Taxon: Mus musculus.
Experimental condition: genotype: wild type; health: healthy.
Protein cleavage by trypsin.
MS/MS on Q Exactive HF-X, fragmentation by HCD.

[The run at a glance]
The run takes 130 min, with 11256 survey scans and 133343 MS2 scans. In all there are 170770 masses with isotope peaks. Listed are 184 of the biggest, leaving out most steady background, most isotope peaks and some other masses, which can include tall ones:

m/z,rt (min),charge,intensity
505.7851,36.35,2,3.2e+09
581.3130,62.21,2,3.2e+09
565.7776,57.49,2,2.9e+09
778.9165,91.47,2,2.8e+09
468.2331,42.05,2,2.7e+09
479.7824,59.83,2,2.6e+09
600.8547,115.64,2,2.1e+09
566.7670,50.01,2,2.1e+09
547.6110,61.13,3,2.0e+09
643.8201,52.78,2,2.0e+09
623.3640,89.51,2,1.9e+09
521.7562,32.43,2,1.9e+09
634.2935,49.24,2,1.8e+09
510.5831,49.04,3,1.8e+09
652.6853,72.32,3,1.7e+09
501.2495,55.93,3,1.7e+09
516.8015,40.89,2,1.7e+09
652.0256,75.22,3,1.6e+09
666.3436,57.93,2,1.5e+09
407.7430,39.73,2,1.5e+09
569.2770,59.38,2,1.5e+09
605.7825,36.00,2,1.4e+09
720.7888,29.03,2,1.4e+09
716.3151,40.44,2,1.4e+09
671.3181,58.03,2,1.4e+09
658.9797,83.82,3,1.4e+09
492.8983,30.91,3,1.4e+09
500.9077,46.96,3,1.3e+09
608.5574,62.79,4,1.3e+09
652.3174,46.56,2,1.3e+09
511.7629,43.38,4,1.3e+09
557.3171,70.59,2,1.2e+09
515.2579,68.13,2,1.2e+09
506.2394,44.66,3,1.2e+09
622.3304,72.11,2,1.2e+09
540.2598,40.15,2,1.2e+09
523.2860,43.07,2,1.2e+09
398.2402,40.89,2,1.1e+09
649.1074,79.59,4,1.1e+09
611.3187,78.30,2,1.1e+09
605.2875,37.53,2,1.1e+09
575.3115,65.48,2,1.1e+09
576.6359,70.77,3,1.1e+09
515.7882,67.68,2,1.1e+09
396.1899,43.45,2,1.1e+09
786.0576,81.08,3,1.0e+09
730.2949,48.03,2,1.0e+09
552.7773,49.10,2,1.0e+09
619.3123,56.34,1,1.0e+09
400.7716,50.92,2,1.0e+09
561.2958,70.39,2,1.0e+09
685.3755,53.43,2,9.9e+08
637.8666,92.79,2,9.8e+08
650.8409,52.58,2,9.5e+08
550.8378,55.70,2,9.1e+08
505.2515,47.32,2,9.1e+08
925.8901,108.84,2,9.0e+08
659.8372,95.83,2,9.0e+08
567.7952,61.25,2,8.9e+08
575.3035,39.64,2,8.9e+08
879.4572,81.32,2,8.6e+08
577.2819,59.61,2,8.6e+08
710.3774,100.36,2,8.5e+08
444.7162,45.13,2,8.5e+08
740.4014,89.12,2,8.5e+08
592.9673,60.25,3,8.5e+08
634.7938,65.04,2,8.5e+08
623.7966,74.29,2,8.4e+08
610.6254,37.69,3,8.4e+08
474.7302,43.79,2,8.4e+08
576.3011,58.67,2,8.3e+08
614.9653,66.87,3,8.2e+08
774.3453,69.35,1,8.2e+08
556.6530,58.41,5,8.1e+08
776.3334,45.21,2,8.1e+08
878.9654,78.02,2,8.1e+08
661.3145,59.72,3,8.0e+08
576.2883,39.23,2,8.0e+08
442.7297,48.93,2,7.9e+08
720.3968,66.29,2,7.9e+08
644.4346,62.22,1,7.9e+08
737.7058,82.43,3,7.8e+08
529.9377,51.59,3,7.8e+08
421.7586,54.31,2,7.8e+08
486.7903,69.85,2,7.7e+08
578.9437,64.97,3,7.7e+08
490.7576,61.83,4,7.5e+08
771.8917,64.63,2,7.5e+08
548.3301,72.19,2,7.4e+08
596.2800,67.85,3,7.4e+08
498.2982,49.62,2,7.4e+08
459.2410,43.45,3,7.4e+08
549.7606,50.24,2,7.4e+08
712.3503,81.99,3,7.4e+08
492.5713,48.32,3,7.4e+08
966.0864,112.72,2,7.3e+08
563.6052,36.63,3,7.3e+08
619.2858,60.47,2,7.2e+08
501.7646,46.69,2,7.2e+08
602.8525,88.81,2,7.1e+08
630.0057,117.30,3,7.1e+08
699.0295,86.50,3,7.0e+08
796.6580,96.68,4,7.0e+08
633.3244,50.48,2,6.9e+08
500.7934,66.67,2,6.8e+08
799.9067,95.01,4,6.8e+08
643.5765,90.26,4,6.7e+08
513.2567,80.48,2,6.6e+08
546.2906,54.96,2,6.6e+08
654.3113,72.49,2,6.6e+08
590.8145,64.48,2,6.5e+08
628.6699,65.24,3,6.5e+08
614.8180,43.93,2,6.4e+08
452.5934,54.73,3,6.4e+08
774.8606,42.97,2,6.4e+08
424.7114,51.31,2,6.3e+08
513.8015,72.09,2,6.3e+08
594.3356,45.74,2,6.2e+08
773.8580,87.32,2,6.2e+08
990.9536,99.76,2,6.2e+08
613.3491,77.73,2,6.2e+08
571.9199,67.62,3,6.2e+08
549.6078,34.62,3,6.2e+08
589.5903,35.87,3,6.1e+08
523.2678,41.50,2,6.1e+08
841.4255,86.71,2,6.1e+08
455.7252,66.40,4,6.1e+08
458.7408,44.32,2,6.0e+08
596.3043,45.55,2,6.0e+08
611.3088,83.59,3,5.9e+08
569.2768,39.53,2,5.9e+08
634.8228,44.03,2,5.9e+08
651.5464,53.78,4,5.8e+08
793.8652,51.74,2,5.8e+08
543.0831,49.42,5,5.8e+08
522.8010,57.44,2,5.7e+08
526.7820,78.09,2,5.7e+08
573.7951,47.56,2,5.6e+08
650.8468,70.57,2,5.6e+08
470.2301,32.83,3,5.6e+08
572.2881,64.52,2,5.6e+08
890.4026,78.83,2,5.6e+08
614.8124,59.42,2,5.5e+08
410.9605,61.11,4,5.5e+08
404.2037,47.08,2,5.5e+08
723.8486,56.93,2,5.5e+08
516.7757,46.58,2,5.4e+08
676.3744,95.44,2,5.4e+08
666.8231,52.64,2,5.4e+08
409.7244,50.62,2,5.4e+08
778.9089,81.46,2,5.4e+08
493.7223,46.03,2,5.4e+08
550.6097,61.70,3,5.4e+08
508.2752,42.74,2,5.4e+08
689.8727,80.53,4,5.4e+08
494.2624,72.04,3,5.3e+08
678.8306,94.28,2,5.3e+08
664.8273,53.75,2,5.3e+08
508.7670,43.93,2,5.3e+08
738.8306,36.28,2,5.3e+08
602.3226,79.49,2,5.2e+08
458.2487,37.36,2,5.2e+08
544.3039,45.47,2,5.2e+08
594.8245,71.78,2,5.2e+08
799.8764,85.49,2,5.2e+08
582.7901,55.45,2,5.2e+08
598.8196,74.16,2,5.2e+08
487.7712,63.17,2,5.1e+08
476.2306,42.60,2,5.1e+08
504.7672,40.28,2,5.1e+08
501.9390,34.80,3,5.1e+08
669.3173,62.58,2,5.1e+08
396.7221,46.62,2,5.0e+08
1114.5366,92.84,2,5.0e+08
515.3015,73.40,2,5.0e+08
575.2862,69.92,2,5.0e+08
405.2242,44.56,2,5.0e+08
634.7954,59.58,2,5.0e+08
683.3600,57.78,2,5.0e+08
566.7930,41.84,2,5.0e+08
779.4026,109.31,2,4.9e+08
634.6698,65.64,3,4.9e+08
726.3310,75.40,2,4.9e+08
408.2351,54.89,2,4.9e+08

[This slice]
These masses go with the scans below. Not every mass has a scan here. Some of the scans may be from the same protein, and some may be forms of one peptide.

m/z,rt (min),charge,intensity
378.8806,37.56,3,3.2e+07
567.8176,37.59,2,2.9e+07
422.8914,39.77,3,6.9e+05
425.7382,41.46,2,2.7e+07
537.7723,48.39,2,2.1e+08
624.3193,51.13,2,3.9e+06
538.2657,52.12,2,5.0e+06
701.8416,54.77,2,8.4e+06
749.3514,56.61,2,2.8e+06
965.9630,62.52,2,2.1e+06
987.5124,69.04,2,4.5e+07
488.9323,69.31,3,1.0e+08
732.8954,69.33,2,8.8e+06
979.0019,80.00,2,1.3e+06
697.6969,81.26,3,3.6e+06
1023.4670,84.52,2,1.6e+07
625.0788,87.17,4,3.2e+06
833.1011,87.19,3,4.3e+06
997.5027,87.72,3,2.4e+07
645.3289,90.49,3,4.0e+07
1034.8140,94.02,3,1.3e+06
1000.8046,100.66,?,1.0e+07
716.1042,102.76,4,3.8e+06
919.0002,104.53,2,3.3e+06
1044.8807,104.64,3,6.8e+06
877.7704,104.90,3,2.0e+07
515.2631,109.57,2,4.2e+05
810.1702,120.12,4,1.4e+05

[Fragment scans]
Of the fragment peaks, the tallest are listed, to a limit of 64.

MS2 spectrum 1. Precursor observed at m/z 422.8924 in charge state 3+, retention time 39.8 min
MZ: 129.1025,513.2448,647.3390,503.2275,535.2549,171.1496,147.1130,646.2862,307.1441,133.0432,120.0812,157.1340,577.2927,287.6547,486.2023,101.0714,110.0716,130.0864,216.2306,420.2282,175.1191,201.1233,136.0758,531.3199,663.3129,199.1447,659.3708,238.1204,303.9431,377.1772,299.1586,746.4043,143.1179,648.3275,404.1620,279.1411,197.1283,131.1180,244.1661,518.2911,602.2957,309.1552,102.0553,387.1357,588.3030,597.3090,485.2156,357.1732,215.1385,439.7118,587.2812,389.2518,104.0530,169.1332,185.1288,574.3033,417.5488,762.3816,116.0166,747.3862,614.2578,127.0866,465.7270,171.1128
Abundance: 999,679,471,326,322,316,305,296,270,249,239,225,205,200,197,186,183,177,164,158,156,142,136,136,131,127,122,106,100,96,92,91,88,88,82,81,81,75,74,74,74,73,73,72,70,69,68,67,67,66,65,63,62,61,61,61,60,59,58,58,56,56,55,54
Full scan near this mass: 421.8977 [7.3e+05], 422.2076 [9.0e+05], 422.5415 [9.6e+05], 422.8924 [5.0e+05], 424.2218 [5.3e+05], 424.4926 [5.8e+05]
Peptide: LKFETERGMR 99%
Source protein: Keratin, type I cytoskeletal 20 (Krt20, Q9D312) (or a close relative)
Fragment assignments: y1 175.1191, y5 648.3275, y7(2+) 439.7118, y8(2+) 513.2448, y9(2+) 577.2927, b3 389.2518, b4 518.2911, imm E 102.0553, imm M 104.0530, imm F 120.0812
Likely also present: C[+57.0215]DKVVQDLC[+57.0215]K (3+), giving y1 147.1130, y2 307.1441, b3 404.1620, y3 420.2282, b4 503.2275, y4 535.2549, b5 602.2957, y5 663.3129, y6 762.3816

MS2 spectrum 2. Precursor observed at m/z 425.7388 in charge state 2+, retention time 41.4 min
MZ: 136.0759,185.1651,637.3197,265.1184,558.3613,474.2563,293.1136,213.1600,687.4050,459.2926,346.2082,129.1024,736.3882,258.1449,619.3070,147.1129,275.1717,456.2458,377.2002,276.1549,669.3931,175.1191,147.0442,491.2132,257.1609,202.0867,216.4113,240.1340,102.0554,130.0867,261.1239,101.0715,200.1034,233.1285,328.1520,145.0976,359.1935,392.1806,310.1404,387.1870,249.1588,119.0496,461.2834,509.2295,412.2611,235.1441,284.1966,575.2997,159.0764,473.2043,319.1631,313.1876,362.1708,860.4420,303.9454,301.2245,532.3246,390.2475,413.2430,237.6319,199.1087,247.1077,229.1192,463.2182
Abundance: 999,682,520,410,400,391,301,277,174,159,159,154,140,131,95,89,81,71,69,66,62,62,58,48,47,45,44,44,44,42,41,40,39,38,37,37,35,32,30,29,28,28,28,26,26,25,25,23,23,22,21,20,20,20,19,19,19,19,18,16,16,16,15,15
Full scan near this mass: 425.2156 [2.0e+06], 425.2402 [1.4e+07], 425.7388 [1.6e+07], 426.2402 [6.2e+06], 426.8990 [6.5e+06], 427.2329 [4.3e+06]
Peptide: YEVLAQK 99%
Source protein: Keratin, type I cytoskeletal 20 (Krt20, Q9D312) (or a close relative)
Fragment assignments: y1 147.1129, y2 275.1717, y3 346.2082, y4 459.2926, y5 558.3613, y6 687.4050, b2 293.1136, b3 392.1806, y1-H2O 129.1024, y1-NH3 130.0867, y2-H2O 257.1609, y2-NH3 258.1449, y6-H2O 669.3931, a2 265.1184, int(AQ) 200.1034, int(EV) 229.1192, int(VLA) 284.1966, int(LAQ) 313.1876, int(EVLA) 413.2430, imm Q 101.0715, imm E 102.0554, imm Y 136.0759
Likely also present: IVYPTEK (2+), giving b2 213.1600, y2 276.1549, y3 377.2002, y4 474.2563, y5 637.3197, y6 736.3882

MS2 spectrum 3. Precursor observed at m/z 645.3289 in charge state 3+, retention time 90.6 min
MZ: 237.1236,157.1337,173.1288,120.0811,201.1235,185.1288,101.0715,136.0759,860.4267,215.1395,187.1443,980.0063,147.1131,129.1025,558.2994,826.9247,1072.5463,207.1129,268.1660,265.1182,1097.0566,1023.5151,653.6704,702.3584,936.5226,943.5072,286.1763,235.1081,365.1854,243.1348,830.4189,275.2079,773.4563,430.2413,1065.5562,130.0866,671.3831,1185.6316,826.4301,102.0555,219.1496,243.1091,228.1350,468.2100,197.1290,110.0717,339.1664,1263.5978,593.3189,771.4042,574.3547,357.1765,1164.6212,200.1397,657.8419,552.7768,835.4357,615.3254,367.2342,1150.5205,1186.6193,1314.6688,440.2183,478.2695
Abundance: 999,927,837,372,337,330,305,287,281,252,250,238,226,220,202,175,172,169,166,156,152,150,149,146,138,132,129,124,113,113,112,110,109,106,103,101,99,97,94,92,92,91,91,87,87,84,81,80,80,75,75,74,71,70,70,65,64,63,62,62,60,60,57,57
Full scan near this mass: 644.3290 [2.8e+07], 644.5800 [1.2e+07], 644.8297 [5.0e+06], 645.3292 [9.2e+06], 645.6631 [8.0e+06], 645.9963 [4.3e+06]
Peptide: TYQNLEIELQSHLSMK 99%
Source protein: Keratin, type I cytoskeletal 20 (Krt20, Q9D312) (or a close relative)
Fragment assignments: y1 147.1131, y3 365.1854, y4 478.2695, y5 615.3254, y6 702.3584, y7 830.4189, y8 943.5072, y9 1072.5463, y10 1185.6316, y10(2+) 593.3189, y11 1314.6688, y11(2+) 657.8419, y13(2+) 771.4042, y14(2+) 835.4357, b2 265.1182, y1-H2O 129.1025, y1-NH3 130.0866, y14-H2O(2+) 826.4301, y14-NH3(2+) 826.9247, a2 237.1236, int(NLE-H2O) 339.1664, int(NLE) 357.1765, imm Q 101.0715, imm E 102.0555, imm H 110.0717, imm Y 136.0759

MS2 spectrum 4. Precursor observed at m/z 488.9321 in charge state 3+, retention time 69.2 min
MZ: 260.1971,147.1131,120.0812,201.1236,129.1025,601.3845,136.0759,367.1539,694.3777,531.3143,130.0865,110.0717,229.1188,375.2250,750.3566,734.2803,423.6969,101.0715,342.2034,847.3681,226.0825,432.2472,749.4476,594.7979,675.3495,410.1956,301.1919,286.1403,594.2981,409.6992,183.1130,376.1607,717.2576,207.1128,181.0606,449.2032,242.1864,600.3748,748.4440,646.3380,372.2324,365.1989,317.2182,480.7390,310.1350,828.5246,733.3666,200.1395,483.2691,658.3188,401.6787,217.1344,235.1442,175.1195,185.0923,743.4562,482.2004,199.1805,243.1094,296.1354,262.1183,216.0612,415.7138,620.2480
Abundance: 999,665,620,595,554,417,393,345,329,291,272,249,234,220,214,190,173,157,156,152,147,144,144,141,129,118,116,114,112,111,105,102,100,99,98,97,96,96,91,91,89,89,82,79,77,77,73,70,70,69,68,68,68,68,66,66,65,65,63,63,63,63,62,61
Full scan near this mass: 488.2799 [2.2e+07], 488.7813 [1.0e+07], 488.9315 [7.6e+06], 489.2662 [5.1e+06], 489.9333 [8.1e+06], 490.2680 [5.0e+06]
Peptide: QNQEHNILLDIK 99%
Source protein: Keratin, type I cytoskeletal 20 (Krt20, Q9D312) (or a close relative)
Fragment assignments: y1 147.1131, y2 260.1971, y3 375.2250, y7 828.5246, b2 243.1094, b6(2+) 376.1607, y1-H2O 129.1025, y1-NH3 130.0865, y2-H2O 242.1864, b2-NH3 226.0825, b4-H2O 482.2004, b5-NH3 620.2480, b5-H2O(2+) 310.1350, b6-NH3 734.2803, b6-H2O(2+) 367.1539, b7-NH3 847.3681, b7-H2O(2+) 423.6969, b10-H2O(2+) 594.2981, a1 101.0715, int(LD-CO) 201.1236, int(LD) 229.1188, int(LLD) 342.2034, imm H 110.0717, b10-H2O(2+) iso1 594.7979

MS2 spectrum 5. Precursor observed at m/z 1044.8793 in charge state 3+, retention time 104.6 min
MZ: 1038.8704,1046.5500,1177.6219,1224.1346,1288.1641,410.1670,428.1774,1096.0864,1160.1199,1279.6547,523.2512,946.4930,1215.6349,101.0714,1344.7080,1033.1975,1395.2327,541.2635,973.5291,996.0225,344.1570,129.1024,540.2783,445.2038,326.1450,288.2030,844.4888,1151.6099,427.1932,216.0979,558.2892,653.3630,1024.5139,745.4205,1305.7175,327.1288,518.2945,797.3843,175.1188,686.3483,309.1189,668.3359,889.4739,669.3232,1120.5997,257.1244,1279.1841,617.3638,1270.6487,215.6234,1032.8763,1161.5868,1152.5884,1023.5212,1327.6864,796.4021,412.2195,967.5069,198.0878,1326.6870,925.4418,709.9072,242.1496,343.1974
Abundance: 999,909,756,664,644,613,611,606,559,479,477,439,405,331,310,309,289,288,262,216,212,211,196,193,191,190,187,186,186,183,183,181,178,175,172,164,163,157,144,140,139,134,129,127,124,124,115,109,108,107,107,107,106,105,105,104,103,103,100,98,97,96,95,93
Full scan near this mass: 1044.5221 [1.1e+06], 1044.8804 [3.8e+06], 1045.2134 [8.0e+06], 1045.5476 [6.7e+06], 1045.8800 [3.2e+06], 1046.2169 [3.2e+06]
Peptide: QSQTLQQQVTVNTEELKGFEVQVTELR 99%
Source protein: Keratin, type I cytoskeletal 20 (Krt20, Q9D312) (or a close relative)
Fragment assignments: y1 175.1188, y2 288.2030, y4 518.2945, y5 617.3638, y6 745.4205, y7 844.4888, y8 973.5291, y9 1120.5997, y10 1177.6219, y11 1305.7175, y11(2+) 653.3630, y12(2+) 709.9072, y15(2+) 889.4739, y16(2+) 946.4930, y17(2+) 996.0225, y18(2+) 1046.5500, y19(2+) 1096.0864, y20(2+) 1160.1199, y21(2+) 1224.1346, y22(2+) 1288.1641, y23(2+) 1344.7080, y24(2+) 1395.2327, b2 216.0979, b3 344.1570, b4 445.2038, b5 558.2892, b6 686.3483, y20-NH3(2+) 1151.6099, y21-NH3(2+) 1215.6349, y22-NH3(2+) 1279.6547, b2-H2O 198.0878, b3-H2O 326.1450, b3-NH3 327.1288, b4-H2O 427.1932, b4-NH3 428.1774, b5-H2O 540.2783, b5-NH3 541.2635, b6-H2O 668.3359, b6-NH3 669.3232, b7-H2O 796.4021, b7-NH3 797.3843, b8-NH3 925.4418, b9-H2O 1023.5212, b9-NH3 1024.5139, a1 101.0714, precursor-H2O(3+) 1038.8704, int(LQ) 242.1496, int(QQ) 257.1244, int(QTL) 343.1974

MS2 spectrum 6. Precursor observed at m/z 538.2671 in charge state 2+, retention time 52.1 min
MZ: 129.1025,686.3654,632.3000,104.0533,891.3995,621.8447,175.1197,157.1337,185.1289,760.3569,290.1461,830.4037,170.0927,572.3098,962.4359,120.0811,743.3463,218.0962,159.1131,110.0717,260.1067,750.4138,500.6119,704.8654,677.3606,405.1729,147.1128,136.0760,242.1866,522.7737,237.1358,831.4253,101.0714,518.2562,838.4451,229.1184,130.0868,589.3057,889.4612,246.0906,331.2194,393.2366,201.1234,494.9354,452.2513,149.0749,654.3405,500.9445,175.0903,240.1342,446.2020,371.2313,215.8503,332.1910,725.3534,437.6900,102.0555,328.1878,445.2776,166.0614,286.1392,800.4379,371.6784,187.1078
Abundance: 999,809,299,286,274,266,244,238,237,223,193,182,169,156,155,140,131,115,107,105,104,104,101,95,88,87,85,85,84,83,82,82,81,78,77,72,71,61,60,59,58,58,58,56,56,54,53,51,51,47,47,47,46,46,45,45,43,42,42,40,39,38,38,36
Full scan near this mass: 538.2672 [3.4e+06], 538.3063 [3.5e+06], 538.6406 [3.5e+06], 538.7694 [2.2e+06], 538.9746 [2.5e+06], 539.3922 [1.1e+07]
Peptide: LAMQNLN[+0.9840]DR 99%
Source protein: Keratin, type I cytoskeletal 20 (Krt20, Q9D312) (or a close relative)
Fragment assignments: y1 175.1197, y2 290.1461, y3 405.1729, y4 518.2562, y5 632.3000, y6 760.3569, y7 891.3995, y7(2+) 446.2020, y8 962.4359, b2 185.1289, y6-H2O(2+) 371.6784, y7-NH3(2+) 437.6900, a2 157.1337, imm Q 101.0714, imm M 104.0533

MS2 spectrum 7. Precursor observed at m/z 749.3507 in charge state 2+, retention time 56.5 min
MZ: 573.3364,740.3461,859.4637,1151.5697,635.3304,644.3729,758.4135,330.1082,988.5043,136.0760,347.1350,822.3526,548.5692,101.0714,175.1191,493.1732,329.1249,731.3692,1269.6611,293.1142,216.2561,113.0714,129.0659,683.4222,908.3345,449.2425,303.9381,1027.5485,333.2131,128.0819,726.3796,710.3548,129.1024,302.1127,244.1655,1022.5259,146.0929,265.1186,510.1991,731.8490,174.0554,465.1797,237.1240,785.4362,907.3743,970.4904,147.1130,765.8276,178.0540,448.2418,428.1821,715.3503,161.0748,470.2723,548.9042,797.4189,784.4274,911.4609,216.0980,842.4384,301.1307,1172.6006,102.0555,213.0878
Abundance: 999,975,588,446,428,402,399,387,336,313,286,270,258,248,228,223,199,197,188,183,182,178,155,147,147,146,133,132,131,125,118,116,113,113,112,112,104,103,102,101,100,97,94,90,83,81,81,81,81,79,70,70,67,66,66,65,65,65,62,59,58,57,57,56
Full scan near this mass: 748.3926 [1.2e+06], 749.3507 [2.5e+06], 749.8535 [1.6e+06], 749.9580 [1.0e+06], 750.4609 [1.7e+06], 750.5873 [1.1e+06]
Peptide: QW[+31.9898]YETNAPSTIR 90%
Source protein: Keratin, type I cytoskeletal 20 (Krt20, Q9D312) (or a close relative)
Fragment assignments: y1 175.1191, y5 573.3364, y6 644.3729, y7 758.4135, y8 859.4637, y9 988.5043, y10 1151.5697, b2 347.1350, b3 510.1991, y8-NH3 842.4384, y9-H2O 970.4904, b2-H2O 329.1249, b2-NH3 330.1082, b3-NH3 493.1732, b7-NH3 908.3345, a1 101.0714, precursor-H2O(2+) 740.3461, int(TN) 216.0980, int(YE-CO) 265.1186, int(YE) 293.1142, imm E 102.0555, imm Y 136.0760

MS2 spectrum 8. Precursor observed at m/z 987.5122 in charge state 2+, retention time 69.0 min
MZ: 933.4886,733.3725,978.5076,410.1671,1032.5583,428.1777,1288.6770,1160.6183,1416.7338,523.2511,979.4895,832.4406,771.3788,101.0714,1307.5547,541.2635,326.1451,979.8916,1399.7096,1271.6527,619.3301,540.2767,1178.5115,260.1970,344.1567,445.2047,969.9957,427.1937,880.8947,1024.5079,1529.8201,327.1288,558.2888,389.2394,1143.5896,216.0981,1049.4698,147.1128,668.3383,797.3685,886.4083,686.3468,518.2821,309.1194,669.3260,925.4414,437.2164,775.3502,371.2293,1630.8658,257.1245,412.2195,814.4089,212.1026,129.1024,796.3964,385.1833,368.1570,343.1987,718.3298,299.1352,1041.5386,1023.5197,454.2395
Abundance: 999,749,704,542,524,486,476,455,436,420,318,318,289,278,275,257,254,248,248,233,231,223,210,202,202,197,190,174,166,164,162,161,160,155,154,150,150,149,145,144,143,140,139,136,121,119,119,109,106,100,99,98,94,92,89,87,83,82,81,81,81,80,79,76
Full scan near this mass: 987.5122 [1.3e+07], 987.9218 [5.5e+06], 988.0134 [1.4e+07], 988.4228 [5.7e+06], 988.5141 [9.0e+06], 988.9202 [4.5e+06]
Against scan 5, this peptide measures about 1158.61 Da lighter. Recurring here: scan 5's b2, b3, b4, b5 and b6. Moved by the same mass: that scan's y11 to 147.1128 (y1 here).
Peptide: QSQTLQQQVTVNTEELK 99%
Source protein: Keratin, type I cytoskeletal 20 (Krt20, Q9D312) (or a close relative)
Fragment assignments: y1 147.1128, y2 260.1970, y3 389.2394, y4 518.2821, y5 619.3301, y6 733.3725, y7 832.4406, y8 933.4886, y9 1032.5583, y10 1160.6183, y11 1288.6770, y12 1416.7338, y13 1529.8201, y14 1630.8658, b2 216.0981, b3 344.1567, b4 445.2047, b5 558.2888, b6 686.3468, b7 814.4089, b9 1041.5386, y1-H2O 129.1024, y3-H2O 371.2293, y10-NH3 1143.5896, y11-NH3 1271.6527, y12-NH3 1399.7096, b3-H2O 326.1451, b3-NH3 327.1288, b4-H2O 427.1937, b4-NH3 428.1777, b5-H2O 540.2767, b5-NH3 541.2635, b6-H2O 668.3383, b6-NH3 669.3260, b7-H2O 796.3964, b8-NH3 925.4414, b9-H2O 1023.5197, b9-NH3 1024.5079, a1 101.0714, precursor-H2O(2+) 978.5076, int(QQ) 257.1245, int(QTL) 343.1987, int(QQQ) 385.1833

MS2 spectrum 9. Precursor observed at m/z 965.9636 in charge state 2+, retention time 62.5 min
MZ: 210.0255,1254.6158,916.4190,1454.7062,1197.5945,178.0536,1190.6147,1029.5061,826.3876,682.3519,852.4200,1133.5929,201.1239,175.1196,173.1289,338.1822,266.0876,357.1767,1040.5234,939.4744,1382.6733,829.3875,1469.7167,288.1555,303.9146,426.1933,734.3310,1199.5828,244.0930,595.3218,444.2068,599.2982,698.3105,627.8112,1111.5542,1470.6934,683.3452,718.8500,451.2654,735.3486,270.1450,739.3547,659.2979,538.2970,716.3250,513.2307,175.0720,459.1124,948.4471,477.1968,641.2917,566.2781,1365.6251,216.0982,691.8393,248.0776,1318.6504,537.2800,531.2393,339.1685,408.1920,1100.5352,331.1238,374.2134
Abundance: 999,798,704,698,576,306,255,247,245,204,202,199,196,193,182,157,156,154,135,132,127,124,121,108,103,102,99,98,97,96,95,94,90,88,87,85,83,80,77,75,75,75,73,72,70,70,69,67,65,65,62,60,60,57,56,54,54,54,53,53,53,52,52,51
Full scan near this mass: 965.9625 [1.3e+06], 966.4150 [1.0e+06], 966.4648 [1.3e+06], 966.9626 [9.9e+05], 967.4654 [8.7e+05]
Peptide: SLSSSSQGPALSM[+15.9949]SGSLYR 99%
Source protein: Keratin, type I cytoskeletal 20 (Krt20, Q9D312) (or a close relative)
Fragment assignments: y1 175.1196, y2 338.1822, y3 451.2654, y4 538.2970, y5 595.3218, y6 682.3519, y7 829.3875, y8 916.4190, y9 1029.5061, y10 1100.5352, y11 1197.5945, y11(2+) 599.2982, y12 1254.6158, y12(2+) 627.8112, y13 1382.6733, y13(2+) 691.8393, y14 1469.7167, y14(2+) 735.3486, b2 201.1239, b3 288.1555, b8 734.3310, y8-CH4SO 852.4200, y11-CH4SO 1133.5929, y12-CH4SO 1190.6147, b3-H2O 270.1450, b4-H2O 357.1767, b5-H2O 444.2068, b6-H2O 531.2393, b7-H2O 659.2979, b8-H2O 716.3250, a2 173.1289, int(SS) 175.0720, int(SQ) 216.0982

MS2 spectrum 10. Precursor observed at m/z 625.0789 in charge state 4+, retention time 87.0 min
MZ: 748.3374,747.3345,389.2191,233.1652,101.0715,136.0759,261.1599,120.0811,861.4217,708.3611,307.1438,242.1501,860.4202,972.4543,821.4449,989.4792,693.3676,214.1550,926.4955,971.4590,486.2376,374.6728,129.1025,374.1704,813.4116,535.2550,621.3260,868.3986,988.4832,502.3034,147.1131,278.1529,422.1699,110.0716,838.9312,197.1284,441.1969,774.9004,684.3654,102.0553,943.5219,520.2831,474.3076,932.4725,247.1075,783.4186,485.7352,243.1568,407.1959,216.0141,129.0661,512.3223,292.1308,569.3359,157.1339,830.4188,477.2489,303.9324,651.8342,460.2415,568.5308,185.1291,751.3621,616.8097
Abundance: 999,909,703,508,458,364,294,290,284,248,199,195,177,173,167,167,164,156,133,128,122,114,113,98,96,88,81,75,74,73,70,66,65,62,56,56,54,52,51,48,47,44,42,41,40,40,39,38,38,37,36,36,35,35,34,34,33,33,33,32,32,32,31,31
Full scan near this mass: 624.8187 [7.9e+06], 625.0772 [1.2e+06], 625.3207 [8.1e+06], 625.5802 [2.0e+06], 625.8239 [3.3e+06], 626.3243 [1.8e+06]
Peptide: RLLEGEDIKTTEYQLSTLEMK 98%
Source protein: Keratin, type I cytoskeletal 20 (Krt20, Q9D312) (or a close relative)
Fragment assignments: y1 147.1131, y2 278.1529, y3 407.1959, y4 520.2831, y5 621.3260, y6 708.3611, y7 821.4449, b4 512.3223, b5 569.3359, b7 813.4116, b8 926.4955, b12(2+) 693.3676, b13(2+) 774.9004, b14(2+) 838.9312, y1-H2O 129.1025, y8-NH3 932.4725, b12-H2O(2+) 684.3654, b14-NH3(2+) 830.4188, imm Q 101.0715, imm E 102.0553, imm Y 136.0759
Likely also present: FLQIPDIDC[+57.0215]K (2+), giving b2 261.1599, y2 307.1438, b3 389.2191, y3 422.1699, b4 502.3034, y4 535.2550, y6 747.3345, y7 860.4202, y8 988.4832

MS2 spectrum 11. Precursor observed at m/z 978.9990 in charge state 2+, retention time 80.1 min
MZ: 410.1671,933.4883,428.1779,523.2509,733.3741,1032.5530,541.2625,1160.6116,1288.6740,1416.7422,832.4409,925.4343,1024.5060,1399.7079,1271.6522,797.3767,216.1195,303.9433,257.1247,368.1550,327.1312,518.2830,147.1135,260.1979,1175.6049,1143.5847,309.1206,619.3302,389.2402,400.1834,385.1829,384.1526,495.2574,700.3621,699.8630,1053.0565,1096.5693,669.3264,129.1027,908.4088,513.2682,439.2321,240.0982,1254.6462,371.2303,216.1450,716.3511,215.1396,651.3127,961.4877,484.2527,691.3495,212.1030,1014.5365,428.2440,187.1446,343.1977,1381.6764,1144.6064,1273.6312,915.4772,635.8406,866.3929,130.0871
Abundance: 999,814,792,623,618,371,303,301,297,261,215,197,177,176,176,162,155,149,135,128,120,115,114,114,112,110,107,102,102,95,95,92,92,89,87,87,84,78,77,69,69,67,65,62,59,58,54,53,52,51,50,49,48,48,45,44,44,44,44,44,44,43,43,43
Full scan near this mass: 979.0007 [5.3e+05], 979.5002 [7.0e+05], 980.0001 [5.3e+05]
Relative to scan 8, this peptide measures about 17.03 Da lighter. Shared peaks include that scan's y5, y6, y7, y8, y9, y10, y11 and y12. Moved by the same mass: scan 8's b3 to 327.1312, b4 to 428.1779, b5 to 541.2625, b6 to 669.3264, b7 to 797.3767.
Peptide: [-17.0265]-QSQTLQQQVTVNTEELK 99%
Source protein: Keratin, type I cytoskeletal 20 (Krt20, Q9D312) (or a close relative)
Fragment assignments: y1 147.1135, y2 260.1979, y3 389.2402, y4 518.2830, y5 619.3302, y6 733.3741, y7 832.4409, y8 933.4883, y9 1032.5530, y10 1160.6116, y11 1288.6740, y12 1416.7422, b3 327.1312, b4 428.1779, b5 541.2625, b6 669.3264, b7 797.3767, b8 925.4343, b9 1024.5060, y1-H2O 129.1027, y1-NH3 130.0871, y3-H2O 371.2303, y6-NH3 716.3511, y8-H2O 915.4772, y10-NH3 1143.5847, y11-NH3 1271.6522, y11-H2O(2+) 635.8406, y12-NH3 1399.7079, y12-H2O(2+) 699.8630, y12-NH3(2+) 700.3621, b3-H2O 309.1206, b4-H2O 410.1671, b5-H2O 523.2509, b6-H2O 651.3127, b8-NH3 908.4088, a4 400.1834, a5 513.2682, int(TL-CO) 187.1446, int(TL) 215.1396, int(QQ) 257.1247, int(QTL) 343.1977, int(QQQ) 385.1829, int(QQQV) 484.2527

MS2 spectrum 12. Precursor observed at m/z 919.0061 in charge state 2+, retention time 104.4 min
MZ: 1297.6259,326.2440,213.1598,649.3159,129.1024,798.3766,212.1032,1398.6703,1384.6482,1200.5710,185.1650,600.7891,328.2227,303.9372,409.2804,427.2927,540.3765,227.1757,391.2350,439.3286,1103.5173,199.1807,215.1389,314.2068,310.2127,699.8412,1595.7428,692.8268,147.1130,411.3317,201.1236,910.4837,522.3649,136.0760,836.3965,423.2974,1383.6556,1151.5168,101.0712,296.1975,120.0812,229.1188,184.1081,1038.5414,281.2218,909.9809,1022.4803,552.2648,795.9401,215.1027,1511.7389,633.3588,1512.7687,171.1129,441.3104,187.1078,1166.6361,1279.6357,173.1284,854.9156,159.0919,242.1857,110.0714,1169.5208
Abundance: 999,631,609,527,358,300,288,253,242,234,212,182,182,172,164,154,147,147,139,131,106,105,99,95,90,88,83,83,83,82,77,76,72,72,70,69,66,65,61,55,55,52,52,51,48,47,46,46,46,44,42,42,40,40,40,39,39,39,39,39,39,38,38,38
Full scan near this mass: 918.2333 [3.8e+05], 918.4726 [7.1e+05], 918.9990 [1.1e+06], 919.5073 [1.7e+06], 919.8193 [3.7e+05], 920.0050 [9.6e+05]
Peptide: VILITPPPLC[+57.0215]EAAWEK 90%
Source protein: Isoamyl acetate-hydrolyzing esterase 1 homolog (Iah1, Q9DB29)
Fragment assignments: y1 147.1130, y9 1103.5173, y9(2+) 552.2648, y10 1200.5710, y10(2+) 600.7891, y11 1297.6259, y11(2+) 649.3159, y12 1398.6703, y12(2+) 699.8412, b2 213.1598, b3 326.2440, b4 439.3286, b5 540.3765, y1-H2O 129.1024, b5-H2O 522.3649, a2 185.1650, a4 411.3317, precursor-NH3(2+) 910.4837, int(IL-CO) 199.1807, int(IT) 215.1389, int(IL) 227.1757, int(LIT-H2O) 310.2127, int(LIT) 328.2227, int(ILIT) 441.3104, imm W 159.0919

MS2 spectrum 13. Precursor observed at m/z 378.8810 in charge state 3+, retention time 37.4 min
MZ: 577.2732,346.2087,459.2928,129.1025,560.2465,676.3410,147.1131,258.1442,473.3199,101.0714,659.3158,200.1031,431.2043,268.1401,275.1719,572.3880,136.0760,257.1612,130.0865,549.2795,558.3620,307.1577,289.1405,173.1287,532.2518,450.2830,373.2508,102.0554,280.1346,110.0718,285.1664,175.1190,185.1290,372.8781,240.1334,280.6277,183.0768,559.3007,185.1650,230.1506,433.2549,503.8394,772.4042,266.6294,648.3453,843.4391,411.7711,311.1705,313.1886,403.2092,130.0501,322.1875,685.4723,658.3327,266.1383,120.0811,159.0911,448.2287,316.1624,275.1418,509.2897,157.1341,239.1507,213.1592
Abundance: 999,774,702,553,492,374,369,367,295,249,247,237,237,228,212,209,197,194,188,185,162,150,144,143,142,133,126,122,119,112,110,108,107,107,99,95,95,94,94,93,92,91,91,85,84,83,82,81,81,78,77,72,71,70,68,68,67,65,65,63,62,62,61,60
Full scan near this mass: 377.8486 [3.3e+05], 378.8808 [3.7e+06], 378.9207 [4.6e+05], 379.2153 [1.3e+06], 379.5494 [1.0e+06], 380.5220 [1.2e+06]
Relative to scan 2, the neutral mass is about 284.16 Da heavier. Recurring here: that scan's y1, y2, y3, y4 and y5. Moved by the same mass: scan 2's b2 to 577.2732 (b4 here), b3 to 676.3410 (b5 here).
Peptide: QRYEVLAQK 99%
Source protein: Keratin, type I cytoskeletal 20 (Krt20, Q9D312) (or a close relative)
Fragment assignments: y1 147.1131, y2 275.1719, y3 346.2087, y4 459.2928, y4(2+) 230.1506, y5 558.3620, b2 285.1664, b3 448.2287, b4 577.2732, b4(2+) 289.1405, b5 676.3410, y1-H2O 129.1025, y1-NH3 130.0865, y2-H2O 257.1612, y2-NH3 258.1442, b2-NH3 268.1401, b3-NH3 431.2043, b4-NH3 560.2465, b4-H2O(2+) 280.1346, b4-NH3(2+) 280.6277, b5-H2O 658.3327, b5-NH3 659.3158, b6-NH3 772.4042, b7-NH3 843.4391, a1 101.0714, a4 549.2795, a5 648.3453, precursor-H2O(3+) 372.8781, int(LA-CO) 157.1341, int(LA) 185.1290, int(VL-CO) 185.1650, int(AQ) 200.1031, int(VL) 213.1592, int(LAQ) 313.1886, imm E 102.0554, imm Y 136.0760

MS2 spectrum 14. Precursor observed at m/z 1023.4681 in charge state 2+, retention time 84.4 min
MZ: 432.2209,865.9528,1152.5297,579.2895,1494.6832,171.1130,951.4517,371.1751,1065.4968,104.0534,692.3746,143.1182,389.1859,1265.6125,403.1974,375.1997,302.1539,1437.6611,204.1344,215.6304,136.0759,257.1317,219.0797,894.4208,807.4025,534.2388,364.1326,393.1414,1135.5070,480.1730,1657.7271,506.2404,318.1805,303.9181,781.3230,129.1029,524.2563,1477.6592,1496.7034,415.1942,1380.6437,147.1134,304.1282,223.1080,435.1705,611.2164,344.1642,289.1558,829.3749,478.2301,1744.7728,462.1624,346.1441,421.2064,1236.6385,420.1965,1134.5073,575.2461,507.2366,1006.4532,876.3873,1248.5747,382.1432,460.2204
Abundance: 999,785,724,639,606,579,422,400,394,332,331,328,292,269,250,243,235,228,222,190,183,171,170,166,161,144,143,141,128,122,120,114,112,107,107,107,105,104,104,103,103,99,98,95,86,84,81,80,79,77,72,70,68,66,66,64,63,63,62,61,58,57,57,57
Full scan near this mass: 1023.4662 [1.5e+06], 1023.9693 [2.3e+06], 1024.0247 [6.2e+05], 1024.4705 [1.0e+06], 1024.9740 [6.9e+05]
Peptide: AVMSYGGDLSNGSDLFGGNGK 99%
Source protein: Keratin, type I cytoskeletal 20 (Krt20, Q9D312) (or a close relative)
Fragment assignments: y1 147.1134, y2 204.1344, y3 318.1805, y4 375.1997, y5 432.2209, y6 579.2895, y7 692.3746, y8 807.4025, y10 951.4517, y11 1065.4968, y12 1152.5297, y13 1265.6125, y14 1380.6437, y15 1437.6611, y16 1494.6832, y17(2+) 829.3749, y18 1744.7728, b2 171.1130, b3 302.1539, b4 389.1859, b8 781.3230, y1-H2O 129.1029, y5-NH3 415.1942, y12-NH3 1135.5070, y16-NH3 1477.6592, b4-H2O 371.1751, b5-H2O 534.2388, b9-H2O 876.3873, a2 143.1182, int(MS) 219.0797, int(MSY-H2O) 364.1326, int(MSY) 382.1432, int(YGGD) 393.1414, imm M 104.0534, imm Y 136.0759

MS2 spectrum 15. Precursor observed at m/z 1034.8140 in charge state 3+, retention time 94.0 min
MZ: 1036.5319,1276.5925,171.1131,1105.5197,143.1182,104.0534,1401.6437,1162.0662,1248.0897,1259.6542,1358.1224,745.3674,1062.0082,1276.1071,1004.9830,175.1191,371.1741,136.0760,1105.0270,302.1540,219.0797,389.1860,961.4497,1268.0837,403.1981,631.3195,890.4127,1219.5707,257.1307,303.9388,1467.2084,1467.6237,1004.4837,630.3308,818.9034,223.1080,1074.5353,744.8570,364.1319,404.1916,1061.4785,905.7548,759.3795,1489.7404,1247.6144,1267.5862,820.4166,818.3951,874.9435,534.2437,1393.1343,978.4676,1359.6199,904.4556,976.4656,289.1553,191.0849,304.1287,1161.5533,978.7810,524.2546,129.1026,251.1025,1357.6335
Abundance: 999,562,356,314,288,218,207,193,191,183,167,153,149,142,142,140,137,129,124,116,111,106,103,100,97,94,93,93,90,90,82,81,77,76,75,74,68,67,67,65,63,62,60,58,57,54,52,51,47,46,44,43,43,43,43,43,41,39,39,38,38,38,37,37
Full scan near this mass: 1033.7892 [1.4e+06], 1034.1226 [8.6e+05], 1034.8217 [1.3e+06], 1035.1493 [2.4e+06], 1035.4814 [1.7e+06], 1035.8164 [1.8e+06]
Against scan 14, the neutral mass is about 1056.50 Da heavier. Recurring here: scan 14's b2, b3 and b4. Shifted by that mass, divided by the ion's charge: that scan's y17(2+) to 1357.6335 (y26(2+) here).
Peptide: AVMSYGGDLSNGSDLFGGN[+0.9840]GKLAMQNLNDR 95%
Source protein: Keratin, type I cytoskeletal 20 (Krt20, Q9D312) (or a close relative)
Fragment assignments: y1 175.1191, y3 404.1916, y5 631.3195, y6 759.3795, y7 890.4127, y8 961.4497, y9 1074.5353, y11 1259.6542, y11(2+) 630.3308, y14(2+) 744.8570, y15(2+) 818.3951, y16(2+) 874.9435, y19(2+) 1004.4837, y21(2+) 1105.0270, y22(2+) 1161.5533, y25(2+) 1276.1071, y26(2+) 1357.6335, b2 171.1131, b3 302.1540, b4 389.1860, b15 1467.6237, y25-NH3(2+) 1267.5862, b4-H2O 371.1741, b5-H2O 534.2437, a2 143.1182, imm M 104.0534, imm Y 136.0760, y15(2+) iso1 818.9034, y19(2+) iso1 1004.9830, y21(2+) iso1 1105.5197, y25-NH3(2+) iso1 1268.0837

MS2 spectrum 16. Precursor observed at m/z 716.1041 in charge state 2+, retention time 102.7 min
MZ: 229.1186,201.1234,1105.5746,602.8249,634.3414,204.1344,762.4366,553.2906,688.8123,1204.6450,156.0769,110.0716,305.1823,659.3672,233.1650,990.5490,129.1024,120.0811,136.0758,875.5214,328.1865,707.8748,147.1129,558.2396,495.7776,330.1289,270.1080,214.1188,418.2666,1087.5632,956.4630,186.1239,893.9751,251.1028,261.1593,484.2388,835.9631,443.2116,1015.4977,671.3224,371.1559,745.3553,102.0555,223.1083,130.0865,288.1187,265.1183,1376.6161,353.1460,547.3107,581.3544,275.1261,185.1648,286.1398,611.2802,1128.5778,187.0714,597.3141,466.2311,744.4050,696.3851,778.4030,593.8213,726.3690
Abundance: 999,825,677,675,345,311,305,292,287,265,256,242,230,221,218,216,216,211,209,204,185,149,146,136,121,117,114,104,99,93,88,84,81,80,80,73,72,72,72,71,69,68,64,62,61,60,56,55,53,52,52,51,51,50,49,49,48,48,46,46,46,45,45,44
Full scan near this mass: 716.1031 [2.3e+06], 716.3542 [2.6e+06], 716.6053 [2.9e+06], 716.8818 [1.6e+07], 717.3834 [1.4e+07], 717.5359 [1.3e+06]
Peptide: no confident match

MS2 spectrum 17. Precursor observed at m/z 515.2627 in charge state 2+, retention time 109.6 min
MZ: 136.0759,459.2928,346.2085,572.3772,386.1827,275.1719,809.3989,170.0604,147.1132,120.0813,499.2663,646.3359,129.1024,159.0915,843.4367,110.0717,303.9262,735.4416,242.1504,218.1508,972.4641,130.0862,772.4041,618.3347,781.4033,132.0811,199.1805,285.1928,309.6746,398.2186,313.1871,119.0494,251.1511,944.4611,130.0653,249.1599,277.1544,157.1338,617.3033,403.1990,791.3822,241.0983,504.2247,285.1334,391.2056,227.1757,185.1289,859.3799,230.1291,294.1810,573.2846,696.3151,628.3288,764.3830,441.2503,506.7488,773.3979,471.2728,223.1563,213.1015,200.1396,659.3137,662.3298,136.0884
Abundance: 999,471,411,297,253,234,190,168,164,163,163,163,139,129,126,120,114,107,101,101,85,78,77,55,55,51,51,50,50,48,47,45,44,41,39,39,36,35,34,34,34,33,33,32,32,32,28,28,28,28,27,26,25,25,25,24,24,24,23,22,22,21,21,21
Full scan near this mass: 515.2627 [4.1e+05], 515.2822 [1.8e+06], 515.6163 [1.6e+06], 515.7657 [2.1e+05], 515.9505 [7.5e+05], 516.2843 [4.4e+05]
Peptide: WALW[+31.9898]FFK 40%
Source protein: Eukaryotic translation initiation factor 4E (Eif4e, P63073), if the peptide is right
Fragment assignments: y1 147.1132, y2 294.1810, y3 441.2503, y4 659.3137, y5 772.4041, y6 843.4367, y1-H2O 129.1024, y1-NH3 130.0862, y2-NH3 277.1544, a2 230.1291, precursor-NH3(2+) 506.7488, imm F 120.0813, imm W 159.0915

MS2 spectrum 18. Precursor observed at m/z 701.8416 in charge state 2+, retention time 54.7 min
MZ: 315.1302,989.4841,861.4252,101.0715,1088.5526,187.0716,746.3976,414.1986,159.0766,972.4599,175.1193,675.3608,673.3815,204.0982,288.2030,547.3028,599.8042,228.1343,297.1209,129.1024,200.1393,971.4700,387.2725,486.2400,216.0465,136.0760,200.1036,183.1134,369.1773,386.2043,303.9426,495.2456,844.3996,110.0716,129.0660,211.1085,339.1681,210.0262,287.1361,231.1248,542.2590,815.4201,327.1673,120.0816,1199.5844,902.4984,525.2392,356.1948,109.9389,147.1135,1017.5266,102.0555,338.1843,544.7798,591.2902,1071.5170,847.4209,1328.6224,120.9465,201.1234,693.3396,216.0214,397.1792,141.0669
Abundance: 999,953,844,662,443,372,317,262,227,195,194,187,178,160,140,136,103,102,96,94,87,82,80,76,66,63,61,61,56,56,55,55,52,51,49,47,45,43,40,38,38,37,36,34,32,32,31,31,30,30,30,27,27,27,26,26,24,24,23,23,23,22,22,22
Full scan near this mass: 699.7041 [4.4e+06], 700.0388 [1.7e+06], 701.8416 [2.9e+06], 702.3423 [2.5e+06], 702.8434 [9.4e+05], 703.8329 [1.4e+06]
Peptide: DAQVQN[+0.9840]AQC[+57.0215]VLR 99%
Source protein: Keratin, type I cytoskeletal 20 (Krt20, Q9D312) (or a close relative)
Fragment assignments: y1 175.1193, y2 288.2030, y3 387.2725, y4 547.3028, y5 675.3608, y6 746.3976, y7 861.4252, y8 989.4841, y8(2+) 495.2456, y9 1088.5526, y9(2+) 544.7798, b2 187.0716, b3 315.1302, b4 414.1986, b5 542.2590, y7-NH3 844.3996, y8-NH3 972.4599, y9-NH3 1071.5170, y10-NH3 1199.5844, b3-H2O 297.1209, a2 159.0766, a3 287.1361, a4 386.2043, int(AQ) 200.1036, int(QV-CO) 200.1393, int(QV) 228.1343, int(QVQ) 356.1948, imm Q 101.0715

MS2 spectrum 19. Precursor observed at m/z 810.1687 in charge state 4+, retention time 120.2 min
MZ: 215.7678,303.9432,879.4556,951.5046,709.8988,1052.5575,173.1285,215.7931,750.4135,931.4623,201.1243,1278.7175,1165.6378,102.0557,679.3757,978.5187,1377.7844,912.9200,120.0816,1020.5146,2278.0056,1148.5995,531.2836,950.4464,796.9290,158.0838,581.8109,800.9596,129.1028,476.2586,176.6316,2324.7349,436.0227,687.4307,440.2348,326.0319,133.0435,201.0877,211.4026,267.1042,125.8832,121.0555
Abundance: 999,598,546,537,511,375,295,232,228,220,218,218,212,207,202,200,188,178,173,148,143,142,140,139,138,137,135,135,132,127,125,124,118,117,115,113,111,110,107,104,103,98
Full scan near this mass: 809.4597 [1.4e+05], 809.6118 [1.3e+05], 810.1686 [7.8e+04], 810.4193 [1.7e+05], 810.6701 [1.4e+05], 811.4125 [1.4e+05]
Peptide: HEILSVAEVTTC[+57.0215]EYEVVILTPLLC[+57.0215]SHPK 90%
Source protein: Endoplasmic reticulum lectin 1 (Erlec1, Q8VEH8)
Fragment assignments: y8 951.5046, y8(2+) 476.2586, y9 1052.5575, y10 1165.6378, y11 1278.7175, y12 1377.7844, b2 267.1042, b6 679.3757, b7 750.4135, b8 879.4556, b8(2+) 440.2348, b9 978.5187, y1-H2O 129.1028, y10-NH3 1148.5995, y17-H2O(2+) 1020.5146, b10-H2O(2+) 531.2836, b11-H2O(2+) 581.8109, imm E 102.0557, imm C(cam) 133.0435

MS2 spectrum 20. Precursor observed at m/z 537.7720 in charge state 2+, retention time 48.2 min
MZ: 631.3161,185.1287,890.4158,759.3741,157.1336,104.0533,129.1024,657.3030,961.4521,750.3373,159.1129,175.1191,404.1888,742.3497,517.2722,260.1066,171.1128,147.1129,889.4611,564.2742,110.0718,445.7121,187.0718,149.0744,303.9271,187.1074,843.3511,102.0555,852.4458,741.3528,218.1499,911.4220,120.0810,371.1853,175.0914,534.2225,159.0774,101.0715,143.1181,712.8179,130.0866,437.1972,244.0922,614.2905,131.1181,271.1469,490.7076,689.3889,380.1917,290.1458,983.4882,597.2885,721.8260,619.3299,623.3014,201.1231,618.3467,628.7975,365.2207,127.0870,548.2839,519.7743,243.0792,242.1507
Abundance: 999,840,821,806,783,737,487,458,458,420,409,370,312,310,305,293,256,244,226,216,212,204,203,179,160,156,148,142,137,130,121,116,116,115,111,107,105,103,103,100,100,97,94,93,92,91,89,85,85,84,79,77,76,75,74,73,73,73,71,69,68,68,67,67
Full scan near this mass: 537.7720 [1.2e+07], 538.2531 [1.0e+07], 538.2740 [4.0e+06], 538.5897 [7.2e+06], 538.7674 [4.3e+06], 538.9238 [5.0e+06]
Compared with scan 6, this peptide measures about 0.99 Da lighter. Recurring here: that scan's b2, y1 and y2. Shifted by that mass: that scan's y3 to 404.1888, y4 to 517.2722, y5 to 631.3161, y6 to 759.3741, y7 to 890.4158.
Peptide: LAMQNLNDR 99%
Source protein: Keratin, type I cytoskeletal 20 (Krt20, Q9D312) (or a close relative)
Fragment assignments: y1 175.1191, y2 290.1458, y3 404.1888, y4 517.2722, y5 631.3161, y6 759.3741, y6(2+) 380.1917, y7 890.4158, y7(2+) 445.7121, y8 961.4521, b2 185.1287, y5-NH3 614.2905, y6-NH3 742.3497, y6-H2O(2+) 371.1853, y7-NH3(2+) 437.1972, a2 157.1336, int(MQ) 260.1066, imm Q 101.0715, imm M 104.0533
Likely also present: LGEGEGSMTKEEFAK (3+), giving y1 147.1129, b2 171.1128, y2 218.1499, y3 365.2207, y5 623.3014, y7 852.4458, y8 983.4882

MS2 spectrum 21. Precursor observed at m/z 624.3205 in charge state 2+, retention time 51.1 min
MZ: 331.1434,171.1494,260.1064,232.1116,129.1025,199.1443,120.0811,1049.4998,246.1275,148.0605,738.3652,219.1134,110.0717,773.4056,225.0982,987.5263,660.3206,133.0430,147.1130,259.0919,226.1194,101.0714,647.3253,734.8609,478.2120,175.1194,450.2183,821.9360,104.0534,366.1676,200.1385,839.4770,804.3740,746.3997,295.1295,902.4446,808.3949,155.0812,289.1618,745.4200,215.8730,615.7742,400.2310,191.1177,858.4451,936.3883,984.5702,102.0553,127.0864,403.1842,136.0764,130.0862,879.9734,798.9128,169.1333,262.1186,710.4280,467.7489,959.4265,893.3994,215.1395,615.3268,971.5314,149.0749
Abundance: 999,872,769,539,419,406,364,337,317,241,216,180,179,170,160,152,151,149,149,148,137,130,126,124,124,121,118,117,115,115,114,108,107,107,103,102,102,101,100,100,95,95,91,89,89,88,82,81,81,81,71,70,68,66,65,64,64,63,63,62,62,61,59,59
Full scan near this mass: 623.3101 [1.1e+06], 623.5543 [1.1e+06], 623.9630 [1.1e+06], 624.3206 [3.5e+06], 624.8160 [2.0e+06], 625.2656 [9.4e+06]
Peptide: VVSSEVKEIEE 99%
Source protein: Keratin, type I cytoskeletal 20 (Krt20, Q9D312) (or a close relative)
Fragment assignments: y1 148.0605, y5 647.3253, y6 746.3997, y9 1049.4998, b2 199.1443, y2-H2O 259.0919, a2 171.1494, int(VSSE) 403.1842, imm E 102.0553

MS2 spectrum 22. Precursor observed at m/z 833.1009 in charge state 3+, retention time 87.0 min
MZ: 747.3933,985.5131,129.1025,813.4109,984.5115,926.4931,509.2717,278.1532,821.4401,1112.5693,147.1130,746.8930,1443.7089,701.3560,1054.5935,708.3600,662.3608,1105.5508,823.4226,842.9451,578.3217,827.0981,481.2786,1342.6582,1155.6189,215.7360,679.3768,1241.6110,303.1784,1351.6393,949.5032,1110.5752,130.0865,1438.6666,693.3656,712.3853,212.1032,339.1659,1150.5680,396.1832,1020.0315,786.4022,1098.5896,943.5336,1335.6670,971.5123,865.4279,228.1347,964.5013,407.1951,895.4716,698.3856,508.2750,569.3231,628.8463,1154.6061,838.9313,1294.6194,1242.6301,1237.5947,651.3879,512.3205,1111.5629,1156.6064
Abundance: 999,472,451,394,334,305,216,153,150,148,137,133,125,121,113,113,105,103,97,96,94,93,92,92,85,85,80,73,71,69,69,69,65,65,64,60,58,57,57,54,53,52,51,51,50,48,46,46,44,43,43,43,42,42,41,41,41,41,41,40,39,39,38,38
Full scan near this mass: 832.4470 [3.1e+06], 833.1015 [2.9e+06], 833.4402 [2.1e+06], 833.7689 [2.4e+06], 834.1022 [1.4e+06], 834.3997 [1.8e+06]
Same neutral mass as scan 10, at another charge and at about the same time. Shared peaks include scan 10's b8, b12(2+), b14(2+), y1, y2, y3, y6 and y7.
Peptide: RLLEGEDIKTTEYQLSTLEMK 99%
Source protein: Keratin, type I cytoskeletal 20 (Krt20, Q9D312) (or a close relative)
Fragment assignments: y1 147.1130, y2 278.1532, y3 407.1951, y6 708.3600, y7 821.4401, y8 949.5032, y9 1112.5693, y10 1241.6110, y11 1342.6582, y12 1443.7089, y13(2+) 786.4022, y14(2+) 842.9451, b4 512.3205, b6 698.3856, b7 813.4109, b8 926.4931, b9 1054.5935, b10(2+) 578.3217, b11(2+) 628.8463, b12(2+) 693.3656, b14(2+) 838.9313, b15(2+) 895.4716, b19(2+) 1110.5752, y1-H2O 129.1025, y1-NH3 130.0865, y19-H2O(2+) 1105.5508, b10-H2O(2+) 569.3231, precursor-H2O(3+) 827.0981

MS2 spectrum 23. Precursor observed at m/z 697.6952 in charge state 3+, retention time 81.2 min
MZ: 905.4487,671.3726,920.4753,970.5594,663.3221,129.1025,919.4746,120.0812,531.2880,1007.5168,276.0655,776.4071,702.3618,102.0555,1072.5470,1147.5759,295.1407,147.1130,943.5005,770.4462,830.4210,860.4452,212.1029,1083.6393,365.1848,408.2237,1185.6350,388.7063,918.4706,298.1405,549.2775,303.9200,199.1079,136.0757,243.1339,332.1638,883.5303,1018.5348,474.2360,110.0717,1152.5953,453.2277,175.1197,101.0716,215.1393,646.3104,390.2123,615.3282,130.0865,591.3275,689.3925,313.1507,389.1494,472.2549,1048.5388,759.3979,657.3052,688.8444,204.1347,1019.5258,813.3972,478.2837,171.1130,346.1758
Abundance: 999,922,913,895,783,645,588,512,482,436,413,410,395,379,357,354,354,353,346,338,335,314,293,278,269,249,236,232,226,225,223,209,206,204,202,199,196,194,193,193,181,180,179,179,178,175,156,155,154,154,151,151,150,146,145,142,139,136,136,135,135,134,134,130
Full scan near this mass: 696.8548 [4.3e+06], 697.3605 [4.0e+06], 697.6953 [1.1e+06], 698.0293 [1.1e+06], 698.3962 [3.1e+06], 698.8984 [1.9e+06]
Peptide: RTYQNLEIELQSHLSMK picked at isotope +1 99%
Source protein: Keratin, type I cytoskeletal 20 (Krt20, Q9D312) (or a close relative)
Fragment assignments: y1 147.1130, y3 365.1848, y5 615.3282, y6 702.3618, y7 830.4210, y8 943.5005, y8(2+) 472.2549, y9 1072.5470, y10 1185.6350, b4 549.2775, b5 663.3221, b5(2+) 332.1638, b6 776.4071, b6(2+) 388.7063, b7 905.4487, b7(2+) 453.2277, b8 1018.5348, b9 1147.5759, y1-H2O 129.1025, y1-NH3 130.0865, y7-NH3 813.3972, imm Q 101.0716, imm E 102.0555, imm H 110.0717, imm Y 136.0757

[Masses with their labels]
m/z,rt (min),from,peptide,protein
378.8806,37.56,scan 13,QRYEVLAQK,Krt20 (or a close relative)
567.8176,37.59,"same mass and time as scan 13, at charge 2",QRYEVLAQK,Krt20 (or a close relative)
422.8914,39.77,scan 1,LKFETERGMR,Krt20 (or a close relative)
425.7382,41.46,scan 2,YEVLAQK,Krt20 (or a close relative)
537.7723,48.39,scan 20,LAMQNLNDR,Krt20 (or a close relative)
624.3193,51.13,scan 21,VVSSEVKEIEE,Krt20 (or a close relative)
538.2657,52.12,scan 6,LAMQNLN[+0.9840]DR,Krt20 (or a close relative)
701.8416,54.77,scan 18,DAQVQN[+0.9840]AQC[+57.0215]VLR,Krt20 (or a close relative)
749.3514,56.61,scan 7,QW[+31.9898]YETNAPSTIR,Krt20 (or a close relative)
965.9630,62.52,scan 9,SLSSSSQGPALSM[+15.9949]SGSLYR,Krt20 (or a close relative)
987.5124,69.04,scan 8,QSQTLQQQVTVNTEELK,Krt20 (or a close relative)
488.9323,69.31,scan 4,QNQEHNILLDIK,Krt20 (or a close relative)
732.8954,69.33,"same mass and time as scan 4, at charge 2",QNQEHNILLDIK,Krt20 (or a close relative)
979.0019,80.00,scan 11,[-17.0265]-QSQTLQQQVTVNTEELK,Krt20 (or a close relative)
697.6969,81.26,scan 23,RTYQNLEIELQSHLSMK picked at isotope +1,Krt20 (or a close relative)
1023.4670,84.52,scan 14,AVMSYGGDLSNGSDLFGGNGK,Krt20 (or a close relative)
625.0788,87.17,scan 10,RLLEGEDIKTTEYQLSTLEMK,Krt20 (or a close relative)
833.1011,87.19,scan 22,RLLEGEDIKTTEYQLSTLEMK,Krt20 (or a close relative)
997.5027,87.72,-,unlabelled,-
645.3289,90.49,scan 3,TYQNLEIELQSHLSMK,Krt20 (or a close relative)
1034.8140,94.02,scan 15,AVMSYGGDLSNGSDLFGGN[+0.9840]GKLAMQNLNDR,Krt20 (or a close relative)
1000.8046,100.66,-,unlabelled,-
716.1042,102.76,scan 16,unlabelled,-
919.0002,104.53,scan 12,VILITPPPLC[+57.0215]EAAWEK,Iah1
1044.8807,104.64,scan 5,QSQTLQQQVTVNTEELKGFEVQVTELR,Krt20 (or a close relative)
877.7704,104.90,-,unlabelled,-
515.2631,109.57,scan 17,WALW[+31.9898]FFK (only a guess),"Eif4e, if the peptide is right"
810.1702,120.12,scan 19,HEILSVAEVTTC[+57.0215]EYEVVILTPLLC[+57.0215]SHPK,Erlec1

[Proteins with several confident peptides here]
- Scans 1, 2, 3, 4, 5, 6, 7, 8, 9, 10, 11, 13, 14, 15, 18, 20, 21, 22 and 23: 16 peptides of Keratin, type I cytoskeletal 20 (Krt20, Q9D312). These scans cover residues 11-29, 58-87, 111-122, 140-151, 164-173, 251-259, 271-314, 356-367, 379-399 and 419-429 of its 431 residues.